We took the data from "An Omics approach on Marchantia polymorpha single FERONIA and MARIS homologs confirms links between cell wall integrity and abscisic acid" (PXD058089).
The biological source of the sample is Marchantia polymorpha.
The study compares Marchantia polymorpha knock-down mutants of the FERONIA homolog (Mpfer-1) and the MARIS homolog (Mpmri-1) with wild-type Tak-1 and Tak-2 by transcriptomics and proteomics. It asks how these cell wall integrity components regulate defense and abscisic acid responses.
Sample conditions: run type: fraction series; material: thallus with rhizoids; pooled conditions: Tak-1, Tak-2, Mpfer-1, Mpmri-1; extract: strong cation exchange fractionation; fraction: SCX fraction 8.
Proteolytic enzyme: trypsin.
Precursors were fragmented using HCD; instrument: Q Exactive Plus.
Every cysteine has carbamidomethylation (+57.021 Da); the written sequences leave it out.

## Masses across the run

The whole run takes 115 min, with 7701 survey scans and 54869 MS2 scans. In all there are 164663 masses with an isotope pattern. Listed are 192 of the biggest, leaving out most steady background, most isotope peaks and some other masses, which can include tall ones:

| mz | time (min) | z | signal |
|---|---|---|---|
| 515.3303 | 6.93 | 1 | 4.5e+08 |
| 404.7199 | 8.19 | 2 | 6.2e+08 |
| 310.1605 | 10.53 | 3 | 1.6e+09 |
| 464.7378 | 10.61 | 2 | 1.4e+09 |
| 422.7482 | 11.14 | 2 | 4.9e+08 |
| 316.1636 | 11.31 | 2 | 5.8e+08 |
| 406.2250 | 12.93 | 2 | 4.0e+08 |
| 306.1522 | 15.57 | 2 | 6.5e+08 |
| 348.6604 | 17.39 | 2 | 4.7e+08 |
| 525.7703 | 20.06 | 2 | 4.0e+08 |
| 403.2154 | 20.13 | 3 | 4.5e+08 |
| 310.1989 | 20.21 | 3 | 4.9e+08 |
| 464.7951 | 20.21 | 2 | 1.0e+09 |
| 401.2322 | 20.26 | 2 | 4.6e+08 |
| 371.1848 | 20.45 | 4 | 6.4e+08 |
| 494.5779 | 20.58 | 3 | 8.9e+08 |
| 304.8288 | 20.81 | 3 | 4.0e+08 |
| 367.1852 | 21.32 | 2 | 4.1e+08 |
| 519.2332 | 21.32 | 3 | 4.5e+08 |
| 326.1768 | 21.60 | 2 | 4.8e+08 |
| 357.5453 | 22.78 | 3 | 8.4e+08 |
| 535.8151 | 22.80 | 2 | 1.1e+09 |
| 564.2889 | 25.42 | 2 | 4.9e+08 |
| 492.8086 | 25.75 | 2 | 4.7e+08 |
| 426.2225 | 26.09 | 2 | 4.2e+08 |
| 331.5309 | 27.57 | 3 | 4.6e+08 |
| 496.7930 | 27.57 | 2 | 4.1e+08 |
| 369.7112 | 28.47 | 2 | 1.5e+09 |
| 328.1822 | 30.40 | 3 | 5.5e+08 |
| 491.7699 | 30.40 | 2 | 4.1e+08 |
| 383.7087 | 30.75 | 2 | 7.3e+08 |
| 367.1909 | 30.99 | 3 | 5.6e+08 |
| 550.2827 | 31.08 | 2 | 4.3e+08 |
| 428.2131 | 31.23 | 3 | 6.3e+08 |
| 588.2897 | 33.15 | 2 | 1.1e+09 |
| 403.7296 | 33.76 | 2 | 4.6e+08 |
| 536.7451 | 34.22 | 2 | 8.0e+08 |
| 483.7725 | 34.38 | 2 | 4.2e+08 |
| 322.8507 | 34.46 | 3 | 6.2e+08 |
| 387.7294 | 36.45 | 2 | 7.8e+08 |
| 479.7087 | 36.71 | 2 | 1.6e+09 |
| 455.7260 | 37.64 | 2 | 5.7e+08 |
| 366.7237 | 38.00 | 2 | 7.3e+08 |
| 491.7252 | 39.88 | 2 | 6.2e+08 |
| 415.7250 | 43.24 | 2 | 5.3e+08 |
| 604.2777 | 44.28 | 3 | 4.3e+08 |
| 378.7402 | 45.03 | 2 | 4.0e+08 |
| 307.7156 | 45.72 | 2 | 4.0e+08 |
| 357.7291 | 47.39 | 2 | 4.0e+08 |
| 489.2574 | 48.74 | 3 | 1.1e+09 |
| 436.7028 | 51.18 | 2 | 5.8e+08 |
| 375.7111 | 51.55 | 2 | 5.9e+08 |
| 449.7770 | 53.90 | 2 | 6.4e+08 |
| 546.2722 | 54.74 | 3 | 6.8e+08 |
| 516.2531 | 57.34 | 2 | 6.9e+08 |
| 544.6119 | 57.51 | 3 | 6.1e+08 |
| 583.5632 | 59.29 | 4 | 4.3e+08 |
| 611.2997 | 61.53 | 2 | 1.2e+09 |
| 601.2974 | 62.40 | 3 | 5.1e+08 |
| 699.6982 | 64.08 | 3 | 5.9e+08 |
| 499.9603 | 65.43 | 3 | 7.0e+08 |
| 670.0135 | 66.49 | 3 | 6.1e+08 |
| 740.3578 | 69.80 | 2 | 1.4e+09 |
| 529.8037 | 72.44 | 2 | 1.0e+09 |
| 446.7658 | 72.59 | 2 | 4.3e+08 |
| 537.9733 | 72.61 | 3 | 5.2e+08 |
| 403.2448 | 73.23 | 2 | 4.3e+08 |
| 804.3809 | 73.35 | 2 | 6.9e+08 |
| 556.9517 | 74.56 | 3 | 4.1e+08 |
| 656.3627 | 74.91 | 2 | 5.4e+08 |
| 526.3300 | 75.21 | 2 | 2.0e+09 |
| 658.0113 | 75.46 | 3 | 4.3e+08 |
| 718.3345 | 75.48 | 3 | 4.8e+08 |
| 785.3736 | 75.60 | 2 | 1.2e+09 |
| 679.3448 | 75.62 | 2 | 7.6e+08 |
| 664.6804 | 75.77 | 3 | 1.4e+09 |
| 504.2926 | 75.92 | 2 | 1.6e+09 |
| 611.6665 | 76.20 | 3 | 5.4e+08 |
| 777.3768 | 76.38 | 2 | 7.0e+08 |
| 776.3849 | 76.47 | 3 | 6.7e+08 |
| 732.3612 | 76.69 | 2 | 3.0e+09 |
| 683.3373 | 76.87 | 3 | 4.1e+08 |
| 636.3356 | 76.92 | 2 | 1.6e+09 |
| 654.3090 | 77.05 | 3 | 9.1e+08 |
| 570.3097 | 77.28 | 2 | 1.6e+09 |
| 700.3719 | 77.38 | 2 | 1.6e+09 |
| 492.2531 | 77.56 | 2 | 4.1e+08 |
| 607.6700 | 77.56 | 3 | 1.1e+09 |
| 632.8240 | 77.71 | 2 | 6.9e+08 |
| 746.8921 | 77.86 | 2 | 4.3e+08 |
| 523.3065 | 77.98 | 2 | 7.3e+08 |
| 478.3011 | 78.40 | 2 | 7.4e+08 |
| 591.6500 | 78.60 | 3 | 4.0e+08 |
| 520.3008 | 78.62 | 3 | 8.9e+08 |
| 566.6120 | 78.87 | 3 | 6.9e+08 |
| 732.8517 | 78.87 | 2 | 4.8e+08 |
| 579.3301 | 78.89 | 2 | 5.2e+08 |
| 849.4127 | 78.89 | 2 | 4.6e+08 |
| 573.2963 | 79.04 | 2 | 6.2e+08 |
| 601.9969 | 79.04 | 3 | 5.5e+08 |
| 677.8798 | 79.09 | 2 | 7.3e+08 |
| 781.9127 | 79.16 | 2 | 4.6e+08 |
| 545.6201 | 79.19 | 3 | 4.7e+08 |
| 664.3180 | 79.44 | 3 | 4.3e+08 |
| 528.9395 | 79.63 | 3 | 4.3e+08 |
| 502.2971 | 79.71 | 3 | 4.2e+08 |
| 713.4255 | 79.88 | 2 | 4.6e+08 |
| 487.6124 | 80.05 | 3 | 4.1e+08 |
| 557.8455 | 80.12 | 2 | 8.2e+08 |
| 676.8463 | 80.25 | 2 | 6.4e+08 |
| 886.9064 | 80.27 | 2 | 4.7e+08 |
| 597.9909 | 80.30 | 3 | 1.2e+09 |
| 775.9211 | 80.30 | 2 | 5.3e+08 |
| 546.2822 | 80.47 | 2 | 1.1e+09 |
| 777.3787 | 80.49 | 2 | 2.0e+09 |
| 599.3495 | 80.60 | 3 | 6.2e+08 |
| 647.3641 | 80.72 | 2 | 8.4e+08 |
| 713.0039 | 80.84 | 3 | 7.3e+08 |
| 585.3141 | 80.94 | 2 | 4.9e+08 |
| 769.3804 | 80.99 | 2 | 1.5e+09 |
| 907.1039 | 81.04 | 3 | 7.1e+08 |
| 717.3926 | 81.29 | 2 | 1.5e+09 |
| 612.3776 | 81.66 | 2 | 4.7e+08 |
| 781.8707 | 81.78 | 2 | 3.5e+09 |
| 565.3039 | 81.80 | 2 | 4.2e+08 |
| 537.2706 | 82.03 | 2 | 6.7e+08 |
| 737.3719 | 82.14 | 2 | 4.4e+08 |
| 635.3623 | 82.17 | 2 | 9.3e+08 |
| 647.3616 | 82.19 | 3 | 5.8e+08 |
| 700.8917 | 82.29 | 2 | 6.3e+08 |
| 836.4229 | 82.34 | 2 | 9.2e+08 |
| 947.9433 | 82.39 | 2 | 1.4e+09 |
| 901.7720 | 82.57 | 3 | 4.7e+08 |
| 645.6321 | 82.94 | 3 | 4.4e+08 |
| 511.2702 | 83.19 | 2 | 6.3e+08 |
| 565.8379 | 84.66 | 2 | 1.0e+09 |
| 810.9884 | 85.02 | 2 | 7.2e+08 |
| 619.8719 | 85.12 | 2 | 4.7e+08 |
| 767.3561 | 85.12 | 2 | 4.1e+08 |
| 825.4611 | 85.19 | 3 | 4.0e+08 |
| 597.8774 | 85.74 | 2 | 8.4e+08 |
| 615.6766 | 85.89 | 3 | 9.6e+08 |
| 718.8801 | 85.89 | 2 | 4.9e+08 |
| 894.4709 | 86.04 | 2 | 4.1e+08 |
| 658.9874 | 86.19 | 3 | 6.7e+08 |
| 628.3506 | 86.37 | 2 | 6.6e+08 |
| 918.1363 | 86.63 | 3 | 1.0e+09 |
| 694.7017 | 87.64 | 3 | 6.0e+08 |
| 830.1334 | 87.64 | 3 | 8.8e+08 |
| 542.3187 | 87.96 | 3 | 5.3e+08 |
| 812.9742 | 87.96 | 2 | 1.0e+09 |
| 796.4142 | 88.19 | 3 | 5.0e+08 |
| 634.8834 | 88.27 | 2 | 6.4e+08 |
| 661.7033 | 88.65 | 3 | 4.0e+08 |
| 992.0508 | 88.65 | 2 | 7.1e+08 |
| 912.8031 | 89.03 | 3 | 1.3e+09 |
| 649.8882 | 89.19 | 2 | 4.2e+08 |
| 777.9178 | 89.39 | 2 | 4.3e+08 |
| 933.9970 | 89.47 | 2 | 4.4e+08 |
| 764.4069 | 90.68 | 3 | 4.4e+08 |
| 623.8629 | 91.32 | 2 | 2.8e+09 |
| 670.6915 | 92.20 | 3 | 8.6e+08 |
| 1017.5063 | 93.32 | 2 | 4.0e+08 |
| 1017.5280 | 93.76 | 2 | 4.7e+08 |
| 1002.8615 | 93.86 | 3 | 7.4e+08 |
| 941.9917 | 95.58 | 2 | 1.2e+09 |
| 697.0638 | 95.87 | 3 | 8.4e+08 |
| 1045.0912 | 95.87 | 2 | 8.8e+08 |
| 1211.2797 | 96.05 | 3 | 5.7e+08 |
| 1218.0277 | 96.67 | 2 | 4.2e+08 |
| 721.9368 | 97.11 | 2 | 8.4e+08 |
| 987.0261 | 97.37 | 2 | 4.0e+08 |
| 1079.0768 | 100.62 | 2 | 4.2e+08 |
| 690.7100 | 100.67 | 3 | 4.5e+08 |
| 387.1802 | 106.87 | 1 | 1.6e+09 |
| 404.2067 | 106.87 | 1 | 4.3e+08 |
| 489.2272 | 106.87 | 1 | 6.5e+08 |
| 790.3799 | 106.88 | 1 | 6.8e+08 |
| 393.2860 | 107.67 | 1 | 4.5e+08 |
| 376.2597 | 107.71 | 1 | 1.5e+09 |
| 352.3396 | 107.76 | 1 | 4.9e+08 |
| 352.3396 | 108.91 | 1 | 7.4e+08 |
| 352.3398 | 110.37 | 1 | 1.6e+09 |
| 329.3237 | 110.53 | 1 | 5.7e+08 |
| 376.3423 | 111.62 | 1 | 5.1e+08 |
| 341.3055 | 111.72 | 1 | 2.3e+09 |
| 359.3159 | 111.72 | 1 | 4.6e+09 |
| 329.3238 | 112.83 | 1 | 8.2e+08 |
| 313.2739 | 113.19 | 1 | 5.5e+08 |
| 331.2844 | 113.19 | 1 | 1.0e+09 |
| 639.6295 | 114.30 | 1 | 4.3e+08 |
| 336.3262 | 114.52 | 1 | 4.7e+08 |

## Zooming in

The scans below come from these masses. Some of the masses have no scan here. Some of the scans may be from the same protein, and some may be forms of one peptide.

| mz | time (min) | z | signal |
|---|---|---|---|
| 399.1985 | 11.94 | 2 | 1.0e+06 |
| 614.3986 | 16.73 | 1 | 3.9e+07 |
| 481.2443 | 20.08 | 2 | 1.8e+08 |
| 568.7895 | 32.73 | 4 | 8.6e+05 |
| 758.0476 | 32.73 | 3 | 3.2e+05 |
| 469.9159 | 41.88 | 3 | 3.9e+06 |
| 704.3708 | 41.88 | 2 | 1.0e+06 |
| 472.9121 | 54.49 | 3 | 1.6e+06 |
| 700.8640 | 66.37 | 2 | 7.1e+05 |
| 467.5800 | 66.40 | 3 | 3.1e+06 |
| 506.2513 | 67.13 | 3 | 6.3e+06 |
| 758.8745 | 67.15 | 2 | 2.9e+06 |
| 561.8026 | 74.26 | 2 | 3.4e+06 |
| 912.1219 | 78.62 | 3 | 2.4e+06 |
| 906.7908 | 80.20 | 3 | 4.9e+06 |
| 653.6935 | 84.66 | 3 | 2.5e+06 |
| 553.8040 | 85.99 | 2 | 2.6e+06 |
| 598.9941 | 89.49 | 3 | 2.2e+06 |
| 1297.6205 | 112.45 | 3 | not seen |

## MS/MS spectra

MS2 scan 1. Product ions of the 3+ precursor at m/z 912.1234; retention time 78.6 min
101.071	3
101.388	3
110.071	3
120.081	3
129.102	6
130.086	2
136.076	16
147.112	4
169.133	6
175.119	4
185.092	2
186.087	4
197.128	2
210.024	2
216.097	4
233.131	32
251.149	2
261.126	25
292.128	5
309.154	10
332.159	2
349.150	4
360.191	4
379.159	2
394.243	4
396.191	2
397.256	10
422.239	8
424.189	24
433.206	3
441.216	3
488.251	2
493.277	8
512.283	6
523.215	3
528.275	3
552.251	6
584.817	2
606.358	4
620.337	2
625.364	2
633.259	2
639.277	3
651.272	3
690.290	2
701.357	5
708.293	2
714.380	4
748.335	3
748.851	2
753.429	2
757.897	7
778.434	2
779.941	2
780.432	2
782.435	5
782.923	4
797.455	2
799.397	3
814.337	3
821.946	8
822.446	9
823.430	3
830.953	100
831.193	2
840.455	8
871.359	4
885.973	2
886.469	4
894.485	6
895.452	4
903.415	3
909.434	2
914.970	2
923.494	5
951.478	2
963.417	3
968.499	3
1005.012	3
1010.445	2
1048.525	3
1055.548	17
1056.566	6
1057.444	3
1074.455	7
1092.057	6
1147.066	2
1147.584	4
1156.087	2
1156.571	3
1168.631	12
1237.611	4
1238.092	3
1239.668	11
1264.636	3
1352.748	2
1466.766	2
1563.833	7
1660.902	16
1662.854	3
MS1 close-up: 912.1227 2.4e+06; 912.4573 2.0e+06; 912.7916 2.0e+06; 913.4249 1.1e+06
Top hit: M[+15.9949]LYQSSYGQPPNLALSQSQIDHLK
P(correct): 99%
Assigned peaks: 101.071 -> immonium Q, 110.071 -> immonium H, 129.102 -> y1-H2O, 130.086 -> y1-NH3, 136.076 -> immonium Y, 147.112 -> y1, 186.087 -> GQ internal, 197.128 -> b2-CH4SO, 216.097 -> QS internal, 233.131 -> a2, 251.149 -> HL internal, 261.126 -> b2, 292.128 -> YQ internal, 309.154 -> PPN internal, 349.150 -> YGQ internal, 360.191 -> b3-CH4SO, 379.159 -> YQS internal, 396.191 -> a3, 397.256 -> y3, 422.239 -> PPNL internal, 424.189 -> b3, 488.251 -> b4-CH4SO, 493.277 -> PPNLA internal, 512.283 -> y4, 528.275 -> y9++, 552.251 -> b4, 584.817 -> y10++, 606.358 -> PPNLAL internal, 620.337 -> y11++, 625.364 -> y5, 639.277 -> b5, 708.293 -> b6-H2O, 753.429 -> y6, 782.435 -> y14++, 821.946 -> y15-H2O++, 822.446 -> y7-H2O, 823.430 -> y7-NH3, 830.953 -> y15++, 840.455 -> y7, 871.359 -> b7-H2O, 885.973 -> y16-H2O++, 886.469 -> y16-NH3++, 914.970 -> y17-NH3++, 923.494 -> y17++, 951.478 -> y8-NH3, 1005.012 -> y18++, 1055.548 -> y9, 1074.455 -> b9, 1092.057 -> y20++, 1147.066 -> y21-H2O++, 1147.584 -> y21-NH3++, 1156.087 -> y21++, 1168.631 -> y10, 1237.611 -> y22++, 1238.092 -> b22++, 1239.668 -> y11, 1352.748 -> y12, 1563.833 -> y14, 1660.902 -> y15

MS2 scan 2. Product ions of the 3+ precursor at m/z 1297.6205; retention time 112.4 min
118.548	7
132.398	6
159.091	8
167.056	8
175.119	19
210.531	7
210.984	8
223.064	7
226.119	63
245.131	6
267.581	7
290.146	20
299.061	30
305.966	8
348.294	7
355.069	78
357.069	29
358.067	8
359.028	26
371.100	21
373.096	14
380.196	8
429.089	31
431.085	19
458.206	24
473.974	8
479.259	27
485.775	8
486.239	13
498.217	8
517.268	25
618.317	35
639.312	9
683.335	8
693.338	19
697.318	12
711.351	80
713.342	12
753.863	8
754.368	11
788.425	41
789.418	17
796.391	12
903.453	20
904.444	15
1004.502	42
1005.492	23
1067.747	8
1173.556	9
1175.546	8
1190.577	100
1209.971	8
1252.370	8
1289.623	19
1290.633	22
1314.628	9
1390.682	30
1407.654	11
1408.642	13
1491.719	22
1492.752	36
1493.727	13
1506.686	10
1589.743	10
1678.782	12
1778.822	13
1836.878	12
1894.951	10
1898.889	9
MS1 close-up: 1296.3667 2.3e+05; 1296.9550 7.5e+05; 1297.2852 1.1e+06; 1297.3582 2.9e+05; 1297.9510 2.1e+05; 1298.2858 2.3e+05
Top hit: not identified
Some peaks fit a peptide that may have been co-isolated: MTPQPGVPAEEAGAAVAAESSTGTWTTVWTDGLTNLDR (3+), giving 175.119 -> y1, 290.146 -> y2, 458.206 -> b4, 618.317 -> y5, 711.351 -> b7, 788.425 -> y7, 903.453 -> y8, 1004.502 -> y9, 1190.577 -> y10, 1407.654 -> b15

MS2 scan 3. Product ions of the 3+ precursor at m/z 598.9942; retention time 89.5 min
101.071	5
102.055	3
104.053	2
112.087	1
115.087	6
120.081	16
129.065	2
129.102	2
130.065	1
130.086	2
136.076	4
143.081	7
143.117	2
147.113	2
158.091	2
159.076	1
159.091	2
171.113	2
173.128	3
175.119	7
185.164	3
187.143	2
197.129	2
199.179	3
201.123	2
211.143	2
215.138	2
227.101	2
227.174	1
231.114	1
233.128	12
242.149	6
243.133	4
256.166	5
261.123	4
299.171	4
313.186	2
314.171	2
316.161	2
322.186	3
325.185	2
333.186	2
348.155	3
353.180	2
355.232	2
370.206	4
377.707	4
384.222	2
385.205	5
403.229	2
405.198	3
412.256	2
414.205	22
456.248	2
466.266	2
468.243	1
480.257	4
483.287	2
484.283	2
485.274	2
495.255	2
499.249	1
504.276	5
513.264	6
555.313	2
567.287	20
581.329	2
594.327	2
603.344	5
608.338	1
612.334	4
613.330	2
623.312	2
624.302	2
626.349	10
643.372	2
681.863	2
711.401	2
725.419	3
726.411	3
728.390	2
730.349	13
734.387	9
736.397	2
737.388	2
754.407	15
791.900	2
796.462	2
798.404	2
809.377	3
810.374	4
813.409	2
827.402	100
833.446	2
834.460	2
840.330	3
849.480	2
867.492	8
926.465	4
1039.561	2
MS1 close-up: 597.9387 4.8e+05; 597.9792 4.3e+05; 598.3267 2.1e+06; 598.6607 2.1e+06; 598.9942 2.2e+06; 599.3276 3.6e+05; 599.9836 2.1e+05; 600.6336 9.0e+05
Top hit: AALEAGLQLVPYSFTGR at M+2
P(correct): 99%
Assigned peaks: 101.071 -> immonium Q, 102.055 -> immonium E, 112.087 -> immonium R-NH3, 115.087 -> a2, 120.081 -> immonium F, 129.065 -> AG internal, 136.076 -> immonium Y, 143.081 -> b2, 143.117 -> GL-CO internal, 158.091 -> y1-NH3, 159.076 -> TG internal, 171.113 -> GL internal, 175.119 -> y1, 197.129 -> VP internal, 215.138 -> LE-CO internal, 233.128 -> PY-CO internal, 242.149 -> LQ internal, 243.133 -> LE internal, 256.166 -> b3, 261.123 -> PY internal, 299.171 -> GLQ internal, 314.171 -> ALE internal, 316.161 -> y3-NH3, 333.186 -> y3, 348.155 -> PYS internal, 355.232 -> LQL internal, 370.206 -> AGLQ internal, 385.205 -> b4, 405.198 -> y7-H2O++, 412.256 -> GLQL internal, 414.205 -> y7++, 456.248 -> b5, 480.257 -> y4, 485.274 -> a6, 495.255 -> b6-H2O, 513.264 -> b6, 567.287 -> y5, 608.338 -> b7-H2O, 626.349 -> b7, 726.411 -> a8, 730.349 -> y6, 736.397 -> b8-H2O, 737.388 -> b8-NH3, 754.407 -> b8, 810.374 -> y7-NH3, 827.402 -> y7, 849.480 -> b9-H2O, 867.492 -> b9, 926.465 -> y8, 1039.561 -> y9

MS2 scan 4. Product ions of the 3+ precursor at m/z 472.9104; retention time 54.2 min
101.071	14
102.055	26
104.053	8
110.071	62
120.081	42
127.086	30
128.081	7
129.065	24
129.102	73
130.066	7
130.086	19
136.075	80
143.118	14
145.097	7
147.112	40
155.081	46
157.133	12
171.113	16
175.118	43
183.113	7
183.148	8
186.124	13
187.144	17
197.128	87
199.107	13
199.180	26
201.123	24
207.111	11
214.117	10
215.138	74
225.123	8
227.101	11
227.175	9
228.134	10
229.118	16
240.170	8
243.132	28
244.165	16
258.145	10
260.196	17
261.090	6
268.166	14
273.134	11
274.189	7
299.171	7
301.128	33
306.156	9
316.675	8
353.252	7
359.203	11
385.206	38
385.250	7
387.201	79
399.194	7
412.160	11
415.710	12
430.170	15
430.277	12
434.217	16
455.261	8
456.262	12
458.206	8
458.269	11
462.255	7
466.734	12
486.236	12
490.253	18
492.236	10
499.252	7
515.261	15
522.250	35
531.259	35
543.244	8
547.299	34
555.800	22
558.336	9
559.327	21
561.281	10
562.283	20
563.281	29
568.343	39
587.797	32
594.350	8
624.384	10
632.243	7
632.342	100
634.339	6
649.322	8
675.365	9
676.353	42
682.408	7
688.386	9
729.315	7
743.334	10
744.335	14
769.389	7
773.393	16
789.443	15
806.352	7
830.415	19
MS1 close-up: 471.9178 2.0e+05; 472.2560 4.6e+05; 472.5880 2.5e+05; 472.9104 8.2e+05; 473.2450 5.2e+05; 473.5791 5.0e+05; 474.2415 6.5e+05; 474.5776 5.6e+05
Top hit: EILEYHPQM[+15.9949]LK
P(correct): 99%
Assigned peaks: 101.071 -> immonium Q, 102.055 -> a1, 104.053 -> immonium M, 110.071 -> immonium H, 129.102 -> y1-H2O, 130.086 -> y1-NH3, 136.075 -> immonium Y, 147.112 -> y1, 215.138 -> a2, 225.123 -> b2-H2O, 243.132 -> b2, 260.196 -> y2, 316.675 -> y5++, 385.206 -> y6++, 412.160 -> EYH-H2O internal, 430.170 -> EYH internal, 466.734 -> y7++, 486.236 -> PQM[+15.9949]L internal, 522.250 -> y8-H2O++, 531.259 -> y8++, 555.800 -> y9-CH4SO++, 568.343 -> y5-CH4SO, 587.797 -> y9++, 632.342 -> y5, 769.389 -> y6

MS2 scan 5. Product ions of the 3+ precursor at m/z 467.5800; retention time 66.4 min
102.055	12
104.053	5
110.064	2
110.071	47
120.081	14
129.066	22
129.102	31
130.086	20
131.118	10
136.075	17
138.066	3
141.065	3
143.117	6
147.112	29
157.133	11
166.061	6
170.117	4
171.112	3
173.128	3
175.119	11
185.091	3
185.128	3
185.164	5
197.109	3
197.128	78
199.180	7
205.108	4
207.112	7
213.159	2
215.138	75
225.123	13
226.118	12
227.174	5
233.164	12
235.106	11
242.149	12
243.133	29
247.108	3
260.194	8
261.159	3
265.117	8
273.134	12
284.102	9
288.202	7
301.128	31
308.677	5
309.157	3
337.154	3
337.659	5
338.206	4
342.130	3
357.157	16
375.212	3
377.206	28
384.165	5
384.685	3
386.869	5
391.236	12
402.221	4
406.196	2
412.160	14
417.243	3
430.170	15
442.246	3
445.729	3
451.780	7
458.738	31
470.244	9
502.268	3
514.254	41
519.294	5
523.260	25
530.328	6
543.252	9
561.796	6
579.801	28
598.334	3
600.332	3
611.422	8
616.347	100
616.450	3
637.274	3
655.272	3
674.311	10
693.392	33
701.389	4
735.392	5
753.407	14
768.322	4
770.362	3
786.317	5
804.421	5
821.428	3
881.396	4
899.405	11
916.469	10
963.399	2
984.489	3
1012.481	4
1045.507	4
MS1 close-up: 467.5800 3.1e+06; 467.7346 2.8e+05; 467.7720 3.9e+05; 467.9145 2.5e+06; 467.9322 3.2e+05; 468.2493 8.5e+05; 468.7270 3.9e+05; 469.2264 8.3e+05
Relative to scan 4, the neutral mass is about 15.99 Da lighter. The peaks in common include that scan's b2, y1 and y2. Moved by the same mass, divided by the ion's charge: that scan's y5 to 616.347, y5++ to 308.677, y6 to 753.407, y6++ to 377.206, y7++ to 458.738.
Top hit: EILEYHPQMLK
P(correct): 99%
Assigned peaks: 102.055 -> a1, 104.053 -> immonium M, 110.071 -> immonium H, 129.102 -> y1-H2O, 130.086 -> y1-NH3, 136.075 -> immonium Y, 147.112 -> y1, 199.180 -> IL-CO internal, 215.138 -> a2, 225.123 -> b2-H2O, 226.118 -> PQ internal, 227.174 -> IL internal, 243.133 -> b2, 260.194 -> y2, 273.134 -> YH-CO internal, 301.128 -> YH internal, 308.677 -> y5++, 338.206 -> b3-H2O, 357.157 -> PQM internal, 377.206 -> y6++, 386.869 -> y9+++, 391.236 -> y3, 406.196 -> LEY internal, 412.160 -> EYH-H2O internal, 430.170 -> EYH internal, 458.738 -> y7++, 470.244 -> PQML internal, 502.268 -> y4-NH3, 514.254 -> y8-H2O++, 519.294 -> y4, 523.260 -> y8++, 543.252 -> LEYH internal, 579.801 -> y9++, 616.347 -> y5, 753.407 -> y6, 916.469 -> y7, 1045.507 -> y8

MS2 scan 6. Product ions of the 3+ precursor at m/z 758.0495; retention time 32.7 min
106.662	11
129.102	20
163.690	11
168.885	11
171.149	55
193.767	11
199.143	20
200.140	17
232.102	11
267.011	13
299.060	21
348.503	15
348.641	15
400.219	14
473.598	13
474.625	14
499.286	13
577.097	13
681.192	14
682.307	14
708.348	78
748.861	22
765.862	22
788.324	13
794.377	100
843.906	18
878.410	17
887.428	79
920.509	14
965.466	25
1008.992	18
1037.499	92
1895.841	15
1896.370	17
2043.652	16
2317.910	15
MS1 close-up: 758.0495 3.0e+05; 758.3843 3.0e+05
Top hit: VVGSGVSVGN[+0.9840]GGGSAGTKEPADGRR
P(correct): 90%
Assigned peaks: 171.149 -> a2, 199.143 -> b2, 400.219 -> b5, 499.286 -> b6, 708.348 -> y15++, 765.862 -> y16++, 794.377 -> y17++, 843.906 -> y18++, 878.410 -> y19-H2O++, 887.428 -> y19++, 965.466 -> y21++, 1008.992 -> y22++, 1037.499 -> y23++

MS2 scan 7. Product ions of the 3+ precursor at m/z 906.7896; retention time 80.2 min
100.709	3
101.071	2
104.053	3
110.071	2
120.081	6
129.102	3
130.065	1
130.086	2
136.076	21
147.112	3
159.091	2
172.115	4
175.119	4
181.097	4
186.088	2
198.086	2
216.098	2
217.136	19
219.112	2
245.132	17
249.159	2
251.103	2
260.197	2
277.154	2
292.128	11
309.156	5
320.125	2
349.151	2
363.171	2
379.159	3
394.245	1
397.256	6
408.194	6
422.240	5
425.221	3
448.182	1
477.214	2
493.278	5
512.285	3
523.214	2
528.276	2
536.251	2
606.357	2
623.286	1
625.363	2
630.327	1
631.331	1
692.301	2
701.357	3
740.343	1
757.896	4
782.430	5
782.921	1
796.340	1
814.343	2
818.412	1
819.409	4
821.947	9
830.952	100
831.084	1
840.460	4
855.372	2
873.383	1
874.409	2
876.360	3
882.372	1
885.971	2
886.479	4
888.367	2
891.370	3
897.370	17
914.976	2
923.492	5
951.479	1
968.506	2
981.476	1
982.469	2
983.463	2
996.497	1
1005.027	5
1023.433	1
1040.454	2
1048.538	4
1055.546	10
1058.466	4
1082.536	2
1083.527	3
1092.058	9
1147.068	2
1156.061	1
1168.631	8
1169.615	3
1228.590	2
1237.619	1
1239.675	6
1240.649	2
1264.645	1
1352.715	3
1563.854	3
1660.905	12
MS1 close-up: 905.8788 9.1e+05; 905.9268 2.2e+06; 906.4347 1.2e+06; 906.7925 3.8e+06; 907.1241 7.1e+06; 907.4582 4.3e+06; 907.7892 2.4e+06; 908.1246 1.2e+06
Compared with scan 1, this peptide measures about 16.00 Da lighter. Shared peaks include that scan's y14, y14++, y15, y15++, y17++, y18++, y20++ and y22++. Moved by the same mass: scan 1's b2 to 245.132, b3 to 408.194, b4 to 536.251, b5 to 623.286, b9 to 1058.466.
Top hit: MLYQSSYGQPPNLALSQSQIDHLK
P(correct): 99%
Assigned peaks: 101.071 -> immonium Q, 104.053 -> immonium M, 110.071 -> immonium H, 129.102 -> y1-H2O, 130.086 -> y1-NH3, 136.076 -> immonium Y, 147.112 -> y1, 186.088 -> GQ internal, 198.086 -> QS-H2O internal, 216.098 -> QS internal, 217.136 -> a2, 245.132 -> b2, 249.159 -> LY-CO internal, 251.103 -> SY internal, 260.197 -> y2, 277.154 -> LY internal, 292.128 -> YQ internal, 309.156 -> PPN internal, 349.151 -> YGQ internal, 379.159 -> YQS internal, 397.256 -> y3, 408.194 -> b3, 422.240 -> PPNL internal, 493.278 -> PPNLA internal, 512.285 -> y4, 528.276 -> y9++, 536.251 -> b4, 606.357 -> PPNLAL internal, 623.286 -> b5, 625.363 -> y5, 692.301 -> b6-H2O, 782.430 -> y14++, 821.947 -> y15-H2O++, 830.952 -> y15++, 840.460 -> y7, 855.372 -> b7-H2O, 873.383 -> b7, 885.971 -> y16-H2O++, 886.479 -> y16-NH3++, 914.976 -> y17-NH3++, 923.492 -> y17++, 951.479 -> y8-NH3, 968.506 -> y8, 996.497 -> y18-NH3++, 1005.027 -> y18++, 1040.454 -> b9-H2O, 1048.538 -> y19++, 1055.546 -> y9, 1058.466 -> b9, 1083.527 -> y20-NH3++, 1092.058 -> y20++, 1147.068 -> y21-H2O++, 1168.631 -> y10, 1237.619 -> y22++, 1239.675 -> y11, 1563.854 -> y14, 1660.905 -> y15

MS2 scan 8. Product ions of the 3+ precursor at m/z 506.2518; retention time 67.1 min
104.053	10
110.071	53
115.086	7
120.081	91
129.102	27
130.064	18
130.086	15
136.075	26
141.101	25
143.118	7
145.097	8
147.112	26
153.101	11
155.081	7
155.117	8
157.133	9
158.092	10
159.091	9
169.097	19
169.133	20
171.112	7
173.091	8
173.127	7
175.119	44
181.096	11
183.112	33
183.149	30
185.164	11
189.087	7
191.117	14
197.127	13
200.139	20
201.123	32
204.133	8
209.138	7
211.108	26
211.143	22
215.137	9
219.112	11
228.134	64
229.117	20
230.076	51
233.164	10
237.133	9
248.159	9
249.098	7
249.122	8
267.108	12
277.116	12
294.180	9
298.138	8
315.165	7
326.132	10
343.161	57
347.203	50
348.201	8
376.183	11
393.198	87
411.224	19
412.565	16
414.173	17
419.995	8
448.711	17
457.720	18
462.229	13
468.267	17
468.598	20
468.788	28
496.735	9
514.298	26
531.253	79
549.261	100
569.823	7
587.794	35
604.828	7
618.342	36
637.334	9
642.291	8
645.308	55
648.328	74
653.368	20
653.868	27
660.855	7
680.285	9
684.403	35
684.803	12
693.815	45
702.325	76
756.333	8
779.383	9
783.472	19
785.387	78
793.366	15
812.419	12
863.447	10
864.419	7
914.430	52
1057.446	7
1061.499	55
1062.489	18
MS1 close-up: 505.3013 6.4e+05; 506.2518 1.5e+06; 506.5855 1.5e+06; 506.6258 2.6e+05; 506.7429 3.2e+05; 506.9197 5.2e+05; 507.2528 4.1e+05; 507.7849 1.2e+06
Top hit: INDIFEHVSDATR
P(correct): 99%
Assigned peaks: 110.071 -> immonium H, 120.081 -> immonium F, 145.097 -> AT-CO internal, 155.081 -> AT-H2O internal, 158.092 -> y1-NH3, 173.091 -> AT internal, 175.119 -> y1, 200.139 -> a2, 201.123 -> DI-CO internal, 209.138 -> HV-CO internal, 211.108 -> b2-NH3, 228.134 -> b2, 229.117 -> DI internal, 230.076 -> ND internal, 237.133 -> HV internal, 249.098 -> EH-H2O internal, 249.122 -> FE-CO internal, 267.108 -> EH internal, 277.116 -> FE internal, 315.165 -> a3, 326.132 -> b3-NH3, 343.161 -> b3, 347.203 -> y3, 376.183 -> DIF internal, 393.198 -> y7++, 414.173 -> FEH internal, 448.711 -> y8-H2O++, 457.720 -> y8++, 462.229 -> y4, 531.253 -> y9++, 549.261 -> y5, 587.794 -> y10++, 645.308 -> y11++, 648.328 -> y6, 693.815 -> y12-NH3++, 702.325 -> y12++, 785.387 -> y7, 914.430 -> y8, 1061.499 -> y9

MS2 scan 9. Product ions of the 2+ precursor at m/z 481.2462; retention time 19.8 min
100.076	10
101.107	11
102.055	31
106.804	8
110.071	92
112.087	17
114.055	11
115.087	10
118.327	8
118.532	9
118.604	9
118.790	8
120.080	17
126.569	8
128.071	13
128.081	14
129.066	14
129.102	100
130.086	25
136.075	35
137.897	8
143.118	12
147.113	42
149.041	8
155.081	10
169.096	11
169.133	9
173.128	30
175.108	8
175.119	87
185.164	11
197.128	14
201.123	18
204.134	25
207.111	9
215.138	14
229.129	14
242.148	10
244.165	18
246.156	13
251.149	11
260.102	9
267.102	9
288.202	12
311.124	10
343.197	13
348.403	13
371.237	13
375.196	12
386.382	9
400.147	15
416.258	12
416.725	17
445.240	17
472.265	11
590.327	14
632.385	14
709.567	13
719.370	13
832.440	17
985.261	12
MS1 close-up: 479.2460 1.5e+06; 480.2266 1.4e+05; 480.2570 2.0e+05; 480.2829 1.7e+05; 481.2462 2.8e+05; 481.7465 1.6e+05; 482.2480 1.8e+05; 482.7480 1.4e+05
Top hit: unassigned

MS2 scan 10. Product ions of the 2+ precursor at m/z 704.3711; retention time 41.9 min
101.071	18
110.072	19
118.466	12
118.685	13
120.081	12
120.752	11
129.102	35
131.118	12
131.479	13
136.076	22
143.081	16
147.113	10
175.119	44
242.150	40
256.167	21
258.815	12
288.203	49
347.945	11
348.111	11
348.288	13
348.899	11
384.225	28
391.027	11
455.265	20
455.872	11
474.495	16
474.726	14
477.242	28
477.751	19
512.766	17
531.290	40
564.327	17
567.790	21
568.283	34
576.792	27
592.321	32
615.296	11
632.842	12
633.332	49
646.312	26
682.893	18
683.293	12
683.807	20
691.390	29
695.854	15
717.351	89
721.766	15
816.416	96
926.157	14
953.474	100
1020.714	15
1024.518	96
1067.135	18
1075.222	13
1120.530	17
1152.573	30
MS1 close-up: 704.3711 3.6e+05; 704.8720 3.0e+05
Top hit: AALQAHVADNELR
P(correct): 99%
Assigned peaks: 101.071 -> immonium Q, 110.072 -> immonium H, 143.081 -> b2, 175.119 -> y1, 242.150 -> LQ internal, 256.167 -> b3, 288.203 -> y2, 384.225 -> b4, 455.265 -> b5, 477.242 -> y8++, 512.766 -> y9++, 531.290 -> y4, 564.327 -> a6, 567.790 -> y10-H2O++, 568.283 -> y10-NH3++, 576.792 -> y10++, 592.321 -> b6, 633.332 -> y11++, 646.312 -> y5, 691.390 -> b7, 695.854 -> precursor-NH3++, 717.351 -> y6, 816.416 -> y7, 953.474 -> y8, 1024.518 -> y9, 1120.530 -> b11, 1152.573 -> y10

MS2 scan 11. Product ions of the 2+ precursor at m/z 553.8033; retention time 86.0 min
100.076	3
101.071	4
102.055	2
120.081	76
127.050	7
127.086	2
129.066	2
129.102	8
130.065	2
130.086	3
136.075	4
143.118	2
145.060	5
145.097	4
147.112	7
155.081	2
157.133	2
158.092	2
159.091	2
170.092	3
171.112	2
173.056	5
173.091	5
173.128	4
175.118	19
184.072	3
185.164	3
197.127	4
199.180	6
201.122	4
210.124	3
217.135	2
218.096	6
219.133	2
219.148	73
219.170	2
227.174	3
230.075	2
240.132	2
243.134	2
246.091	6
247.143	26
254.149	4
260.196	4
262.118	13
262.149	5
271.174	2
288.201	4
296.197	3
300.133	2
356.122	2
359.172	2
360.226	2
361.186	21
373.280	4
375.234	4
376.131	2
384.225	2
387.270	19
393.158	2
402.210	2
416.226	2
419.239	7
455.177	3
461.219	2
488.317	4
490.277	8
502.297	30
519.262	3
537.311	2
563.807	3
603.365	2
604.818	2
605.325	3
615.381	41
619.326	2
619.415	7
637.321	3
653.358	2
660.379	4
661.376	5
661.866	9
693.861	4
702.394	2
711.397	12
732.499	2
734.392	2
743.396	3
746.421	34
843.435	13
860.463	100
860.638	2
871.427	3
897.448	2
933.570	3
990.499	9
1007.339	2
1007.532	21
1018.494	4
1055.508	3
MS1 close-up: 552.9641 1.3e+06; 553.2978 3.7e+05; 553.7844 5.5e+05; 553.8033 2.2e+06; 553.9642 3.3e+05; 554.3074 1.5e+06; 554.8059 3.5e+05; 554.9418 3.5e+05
Top hit: VFNMIDVLR
P(correct): 99%
Assigned peaks: 120.081 -> immonium F, 158.092 -> y1-NH3, 175.118 -> y1, 218.096 -> NM-CO internal, 219.148 -> a2, 246.091 -> NM internal, 247.143 -> b2, 262.118 -> FN internal, 271.174 -> y2-NH3, 288.201 -> y2, 359.172 -> NMI internal, 361.186 -> b3, 387.270 -> y3, 393.158 -> FNM internal, 502.297 -> y4, 615.381 -> y5, 746.421 -> y6, 843.435 -> y7-NH3, 860.463 -> y7, 990.499 -> y8-NH3, 1007.532 -> y8
Further peaks fit a co-eluting peptide: GDGGSIFVLLK (2+), giving 147.112 -> y1, 173.056 -> b2, 230.075 -> b3, 260.196 -> y2, 373.280 -> y3, 619.415 -> y5, 732.499 -> y6, 933.570 -> y9

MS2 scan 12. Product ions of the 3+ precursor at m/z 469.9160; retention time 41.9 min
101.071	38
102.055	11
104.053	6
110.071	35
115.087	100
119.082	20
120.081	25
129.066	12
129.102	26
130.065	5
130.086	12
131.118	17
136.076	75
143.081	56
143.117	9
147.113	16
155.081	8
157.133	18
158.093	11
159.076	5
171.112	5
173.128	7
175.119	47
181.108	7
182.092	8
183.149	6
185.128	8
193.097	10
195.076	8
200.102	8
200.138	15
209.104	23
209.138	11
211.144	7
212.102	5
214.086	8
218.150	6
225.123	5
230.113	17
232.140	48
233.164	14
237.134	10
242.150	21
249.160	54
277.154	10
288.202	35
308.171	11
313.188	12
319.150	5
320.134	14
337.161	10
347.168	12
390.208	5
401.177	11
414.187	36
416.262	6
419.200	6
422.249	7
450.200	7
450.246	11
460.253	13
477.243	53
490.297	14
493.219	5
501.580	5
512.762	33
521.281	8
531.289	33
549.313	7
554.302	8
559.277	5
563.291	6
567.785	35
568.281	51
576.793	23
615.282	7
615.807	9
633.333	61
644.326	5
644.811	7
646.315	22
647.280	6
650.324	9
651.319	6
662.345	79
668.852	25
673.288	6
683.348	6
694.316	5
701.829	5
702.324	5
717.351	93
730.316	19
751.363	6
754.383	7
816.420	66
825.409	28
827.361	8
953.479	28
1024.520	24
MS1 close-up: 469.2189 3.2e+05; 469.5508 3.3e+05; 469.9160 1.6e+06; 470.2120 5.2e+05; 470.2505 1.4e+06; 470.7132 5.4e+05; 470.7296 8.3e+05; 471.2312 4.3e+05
The same neutral mass as scan 10, in a different charge state and at about the same time. Shared peaks include that scan's y6, y7, y8, y8++, y9, y9++, y10++ and y11++.
Top hit: AALQAHVADNELR
P(correct): 99%
Assigned peaks: 101.071 -> immonium Q, 102.055 -> immonium E, 110.071 -> immonium H, 115.087 -> a2, 143.081 -> b2, 143.117 -> VA-CO internal, 157.133 -> AL-CO internal, 158.093 -> y1-NH3, 171.112 -> VA internal, 175.119 -> y1, 181.108 -> AH-CO internal, 185.128 -> AL internal, 200.102 -> QA internal, 209.104 -> AH internal, 209.138 -> HV-CO internal, 237.134 -> HV internal, 242.150 -> LQ internal, 288.202 -> y2, 308.171 -> AHV internal, 313.188 -> ALQ internal, 337.161 -> QAH internal, 450.246 -> LQAH internal, 477.243 -> y8++, 512.762 -> y9++, 531.289 -> y4, 567.785 -> y10-H2O++, 568.281 -> y10-NH3++, 576.793 -> y10++, 633.333 -> y11++, 646.315 -> y5, 668.852 -> y12++, 717.351 -> y6, 816.420 -> y7, 953.479 -> y8, 1024.520 -> y9

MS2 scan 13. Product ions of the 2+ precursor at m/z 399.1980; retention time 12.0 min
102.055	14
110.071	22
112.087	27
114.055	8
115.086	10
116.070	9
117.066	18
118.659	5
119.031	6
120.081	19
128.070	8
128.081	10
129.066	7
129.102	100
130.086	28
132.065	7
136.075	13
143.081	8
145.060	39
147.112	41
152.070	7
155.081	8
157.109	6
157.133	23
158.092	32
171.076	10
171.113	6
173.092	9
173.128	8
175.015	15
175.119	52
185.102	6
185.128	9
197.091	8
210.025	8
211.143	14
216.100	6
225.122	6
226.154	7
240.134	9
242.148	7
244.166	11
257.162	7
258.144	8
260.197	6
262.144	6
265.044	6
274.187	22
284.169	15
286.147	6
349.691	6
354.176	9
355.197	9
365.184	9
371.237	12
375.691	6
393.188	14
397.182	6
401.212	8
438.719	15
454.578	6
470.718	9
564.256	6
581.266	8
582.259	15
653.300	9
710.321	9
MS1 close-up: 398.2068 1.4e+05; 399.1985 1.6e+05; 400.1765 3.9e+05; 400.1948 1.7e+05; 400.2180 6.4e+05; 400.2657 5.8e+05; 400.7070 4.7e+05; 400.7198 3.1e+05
Top hit: unknown

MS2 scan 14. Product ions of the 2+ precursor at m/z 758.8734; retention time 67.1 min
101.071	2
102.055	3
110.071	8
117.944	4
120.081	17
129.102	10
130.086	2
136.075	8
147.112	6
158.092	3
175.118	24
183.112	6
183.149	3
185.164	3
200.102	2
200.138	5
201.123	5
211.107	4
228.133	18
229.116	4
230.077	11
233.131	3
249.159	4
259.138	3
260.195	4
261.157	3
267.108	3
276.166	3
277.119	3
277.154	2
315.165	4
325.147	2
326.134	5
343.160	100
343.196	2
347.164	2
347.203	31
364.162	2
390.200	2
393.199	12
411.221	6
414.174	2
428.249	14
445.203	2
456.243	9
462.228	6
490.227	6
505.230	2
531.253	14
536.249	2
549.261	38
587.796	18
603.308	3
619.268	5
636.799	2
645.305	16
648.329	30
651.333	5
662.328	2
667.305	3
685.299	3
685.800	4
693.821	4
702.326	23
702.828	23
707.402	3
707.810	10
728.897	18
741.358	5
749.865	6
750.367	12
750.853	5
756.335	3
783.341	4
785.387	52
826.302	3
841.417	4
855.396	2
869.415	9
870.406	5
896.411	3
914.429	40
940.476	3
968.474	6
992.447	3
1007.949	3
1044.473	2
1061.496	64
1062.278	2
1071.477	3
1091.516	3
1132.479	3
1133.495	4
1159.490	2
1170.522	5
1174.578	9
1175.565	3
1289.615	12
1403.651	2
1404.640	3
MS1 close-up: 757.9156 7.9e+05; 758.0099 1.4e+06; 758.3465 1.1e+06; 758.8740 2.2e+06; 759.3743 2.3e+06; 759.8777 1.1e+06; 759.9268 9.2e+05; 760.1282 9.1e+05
Same neutral mass as scan 8, at another charge and at about the same time. The peaks in common include scan 8's y7, y7++, y8, y9, y9++, y10++, y11++ and y12++.
Top hit: INDIFEHVSDATR
P(correct): 99%
Assigned peaks: 102.055 -> immonium E, 110.071 -> immonium H, 120.081 -> immonium F, 158.092 -> y1-NH3, 175.118 -> y1, 200.138 -> a2, 201.123 -> DI-CO internal, 211.107 -> b2-NH3, 228.133 -> b2, 229.116 -> DI internal, 230.077 -> ND internal, 259.138 -> y2-NH3, 261.157 -> IF internal, 267.108 -> EH internal, 276.166 -> y2, 277.119 -> FE internal, 315.165 -> a3, 325.147 -> b3-H2O, 326.134 -> b3-NH3, 343.160 -> b3, 347.203 -> y3, 390.200 -> IFE internal, 393.199 -> y7++, 414.174 -> FEH internal, 428.249 -> a4, 445.203 -> y4-NH3, 456.243 -> b4, 462.228 -> y4, 490.227 -> NDIF internal, 505.230 -> DIFE internal, 531.253 -> y9++, 549.261 -> y5, 587.796 -> y10++, 603.308 -> b5, 636.799 -> y11-NH3++, 645.305 -> y11++, 648.329 -> y6, 693.821 -> y12-NH3++, 702.326 -> y12++, 702.828 -> y12++ 13C, 749.865 -> precursor-H2O++, 785.387 -> y7, 841.417 -> a7, 869.415 -> b7, 896.411 -> y8-H2O, 914.429 -> y8, 968.474 -> b8, 1044.473 -> y9-NH3, 1061.496 -> y9, 1174.578 -> y10, 1289.615 -> y11, 1403.651 -> y12

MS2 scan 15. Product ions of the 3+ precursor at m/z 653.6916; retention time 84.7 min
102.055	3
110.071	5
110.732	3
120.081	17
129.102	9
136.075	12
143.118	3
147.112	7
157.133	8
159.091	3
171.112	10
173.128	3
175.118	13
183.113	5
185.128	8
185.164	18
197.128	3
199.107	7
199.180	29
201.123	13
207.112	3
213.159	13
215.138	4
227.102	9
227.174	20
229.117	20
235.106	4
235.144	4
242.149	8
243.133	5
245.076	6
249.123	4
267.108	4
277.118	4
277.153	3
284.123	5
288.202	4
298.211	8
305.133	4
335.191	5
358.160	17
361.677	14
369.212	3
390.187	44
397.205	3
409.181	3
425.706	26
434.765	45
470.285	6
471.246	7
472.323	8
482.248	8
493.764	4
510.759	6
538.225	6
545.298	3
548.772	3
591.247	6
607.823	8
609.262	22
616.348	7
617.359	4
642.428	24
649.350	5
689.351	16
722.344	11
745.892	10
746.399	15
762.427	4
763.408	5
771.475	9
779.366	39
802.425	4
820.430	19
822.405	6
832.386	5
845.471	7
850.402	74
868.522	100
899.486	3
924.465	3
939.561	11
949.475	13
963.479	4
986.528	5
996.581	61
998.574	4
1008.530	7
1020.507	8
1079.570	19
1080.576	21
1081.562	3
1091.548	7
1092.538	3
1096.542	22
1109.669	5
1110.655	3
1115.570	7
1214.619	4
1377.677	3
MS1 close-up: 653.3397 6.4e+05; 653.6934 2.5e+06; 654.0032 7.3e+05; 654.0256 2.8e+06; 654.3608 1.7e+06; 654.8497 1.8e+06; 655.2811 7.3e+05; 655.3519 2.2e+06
Top hit: HEAAEALGAIGAPEGIALLR
P(correct): 99%
Assigned peaks: 102.055 -> immonium E, 110.071 -> immonium H, 143.118 -> LG-CO internal, 157.133 -> AL-CO internal, 171.112 -> LG internal, 175.118 -> y1, 185.128 -> AL internal, 199.107 -> PE-CO internal, 199.180 -> LL-CO internal, 227.102 -> PE internal, 227.174 -> LL internal, 242.149 -> ALG internal, 267.108 -> b2, 284.123 -> PEG internal, 288.202 -> y2, 298.211 -> IAL internal, 305.133 -> b6++, 361.677 -> b7++, 390.187 -> b8++, 397.205 -> PEGI internal, 409.181 -> b4, 425.706 -> b9++, 434.765 -> y8++, 470.285 -> y9++, 472.323 -> y4, 482.248 -> b10++, 510.759 -> b11++, 538.225 -> b5, 591.247 -> b6-H2O, 609.262 -> b6, 642.428 -> y6, 722.344 -> b7, 771.475 -> y7, 779.366 -> b8, 822.405 -> a9, 832.386 -> b9-H2O, 850.402 -> b9, 868.522 -> y8, 939.561 -> y9, 963.479 -> b10, 996.581 -> y10, 1020.507 -> b11, 1091.548 -> b12, 1109.669 -> y11

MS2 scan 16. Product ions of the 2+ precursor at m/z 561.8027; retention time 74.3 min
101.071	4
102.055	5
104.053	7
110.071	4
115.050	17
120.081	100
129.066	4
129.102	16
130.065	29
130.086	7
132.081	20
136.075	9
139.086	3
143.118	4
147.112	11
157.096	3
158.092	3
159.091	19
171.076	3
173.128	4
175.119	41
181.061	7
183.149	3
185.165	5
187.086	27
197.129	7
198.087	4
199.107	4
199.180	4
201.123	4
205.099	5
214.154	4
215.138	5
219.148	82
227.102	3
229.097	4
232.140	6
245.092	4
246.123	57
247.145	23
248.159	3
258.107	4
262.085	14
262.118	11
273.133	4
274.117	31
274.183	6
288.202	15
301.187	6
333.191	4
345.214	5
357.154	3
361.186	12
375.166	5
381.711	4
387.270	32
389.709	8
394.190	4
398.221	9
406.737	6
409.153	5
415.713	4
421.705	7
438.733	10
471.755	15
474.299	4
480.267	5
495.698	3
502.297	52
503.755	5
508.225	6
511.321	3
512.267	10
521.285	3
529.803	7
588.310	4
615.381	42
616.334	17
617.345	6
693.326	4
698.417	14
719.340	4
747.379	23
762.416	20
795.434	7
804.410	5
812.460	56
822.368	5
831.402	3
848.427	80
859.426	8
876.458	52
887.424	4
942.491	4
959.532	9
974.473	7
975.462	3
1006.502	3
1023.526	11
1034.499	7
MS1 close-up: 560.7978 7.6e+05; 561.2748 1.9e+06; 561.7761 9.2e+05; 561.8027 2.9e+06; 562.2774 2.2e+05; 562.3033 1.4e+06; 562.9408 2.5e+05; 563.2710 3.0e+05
Against scan 11, the neutral mass is about 16.00 Da heavier. Shared peaks include scan 11's b2, b3, y1, y2, y3, y4 and y5. Shifted by that mass: scan 11's y6 to 762.416, y7 to 876.458, y8 to 1023.526.
Top hit: VFNM[+15.9949]IDVLR
P(correct): 99%
Assigned peaks: 104.053 -> immonium M, 120.081 -> immonium F, 158.092 -> y1-NH3, 175.119 -> y1, 219.148 -> a2, 247.145 -> b2, 262.085 -> NM[+15.9949] internal, 262.118 -> FN internal, 288.202 -> y2, 333.191 -> a3, 361.186 -> b3, 375.166 -> NM[+15.9949]I internal, 381.711 -> y6++, 387.270 -> y3, 406.737 -> y7-CH4SO++, 409.153 -> FNM[+15.9949] internal, 438.733 -> y7++, 480.267 -> y8-CH4SO++, 502.297 -> y4, 503.755 -> y8-NH3++, 508.225 -> b4, 512.267 -> y8++, 529.803 -> precursor-CH4SO++, 615.381 -> y5, 698.417 -> y6-CH4SO, 762.416 -> y6, 812.460 -> y7-CH4SO, 859.426 -> y7-NH3, 876.458 -> y7, 959.532 -> y8-CH4SO, 1006.502 -> y8-NH3, 1023.526 -> y8

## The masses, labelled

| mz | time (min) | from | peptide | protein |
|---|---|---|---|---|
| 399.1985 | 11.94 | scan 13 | no label | - |
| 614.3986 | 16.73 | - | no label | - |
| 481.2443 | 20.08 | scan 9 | no label | - |
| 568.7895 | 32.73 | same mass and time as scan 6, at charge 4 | VVGSGVSVGN[+0.9840]GGGSAGTKEPADGRR | mitogen-activated protein kinase (A0AAF6BY03) |
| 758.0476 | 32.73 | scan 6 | VVGSGVSVGN[+0.9840]GGGSAGTKEPADGRR | mitogen-activated protein kinase (A0AAF6BY03) |
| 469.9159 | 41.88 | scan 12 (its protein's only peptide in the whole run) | AALQAHVADNELR | BZIP domain-containing protein (A0A176VTK1) (rests on one peptide) |
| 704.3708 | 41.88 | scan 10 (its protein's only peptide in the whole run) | AALQAHVADNELR | BZIP domain-containing protein (A0A176VTK1) (rests on one peptide) |
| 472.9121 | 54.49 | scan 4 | EILEYHPQM[+15.9949]LK | mitogen-activated protein kinase (A0AAF6BY03) |
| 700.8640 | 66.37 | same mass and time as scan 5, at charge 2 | EILEYHPQMLK | mitogen-activated protein kinase (A0AAF6BY03) |
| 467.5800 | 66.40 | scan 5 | EILEYHPQMLK | mitogen-activated protein kinase (A0AAF6BY03) |
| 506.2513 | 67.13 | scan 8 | INDIFEHVSDATR | mitogen-activated protein kinase (A0AAF6BY03) |
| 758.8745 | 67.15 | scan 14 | INDIFEHVSDATR | mitogen-activated protein kinase (A0AAF6BY03) |
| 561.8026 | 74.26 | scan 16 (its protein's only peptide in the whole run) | VFNM[+15.9949]IDVLR | 4-hydroxy-tetrahydrodipicolinate reductase (A0AAF6AQE8) (rests on one peptide) |
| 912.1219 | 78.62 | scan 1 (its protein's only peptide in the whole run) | M[+15.9949]LYQSSYGQPPNLALSQSQIDHLK | xyloglucan:xyloglucosyl transferase (A0A176W6G8) (rests on one peptide) |
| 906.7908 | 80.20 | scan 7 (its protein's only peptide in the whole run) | MLYQSSYGQPPNLALSQSQIDHLK | xyloglucan:xyloglucosyl transferase (A0A176W6G8) (rests on one peptide) |
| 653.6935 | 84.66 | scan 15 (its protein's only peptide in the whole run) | HEAAEALGAIGAPEGIALLR | Deoxyhypusine hydroxylase (A0A176WPE8) (rests on one peptide) |
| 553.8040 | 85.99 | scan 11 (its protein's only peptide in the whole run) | VFNMIDVLR | 4-hydroxy-tetrahydrodipicolinate reductase (A0AAF6AQE8) (rests on one peptide) |
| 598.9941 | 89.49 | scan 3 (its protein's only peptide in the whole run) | AALEAGLQLVPYSFTGR at M+2 | 4-hydroxy-tetrahydrodipicolinate reductase (A0AAF6AQE8) (rests on one peptide) |
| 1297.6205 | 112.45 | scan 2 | no label | - |

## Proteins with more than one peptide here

- Scans 3, 11 and 16: 2 peptides of 4-hydroxy-tetrahydrodipicolinate reductase (Mp_1g15270, A0AAF6AQE8). These scans cover residues 97-113 and 347-355 of its 360 residues.
- Scans 4, 5, 6, 8 and 14: 3 peptides of mitogen-activated protein kinase (Mp_7g10130, A0AAF6BY03). These scans cover residues 47-59, 346-356 and 479-503 of its 570 residues.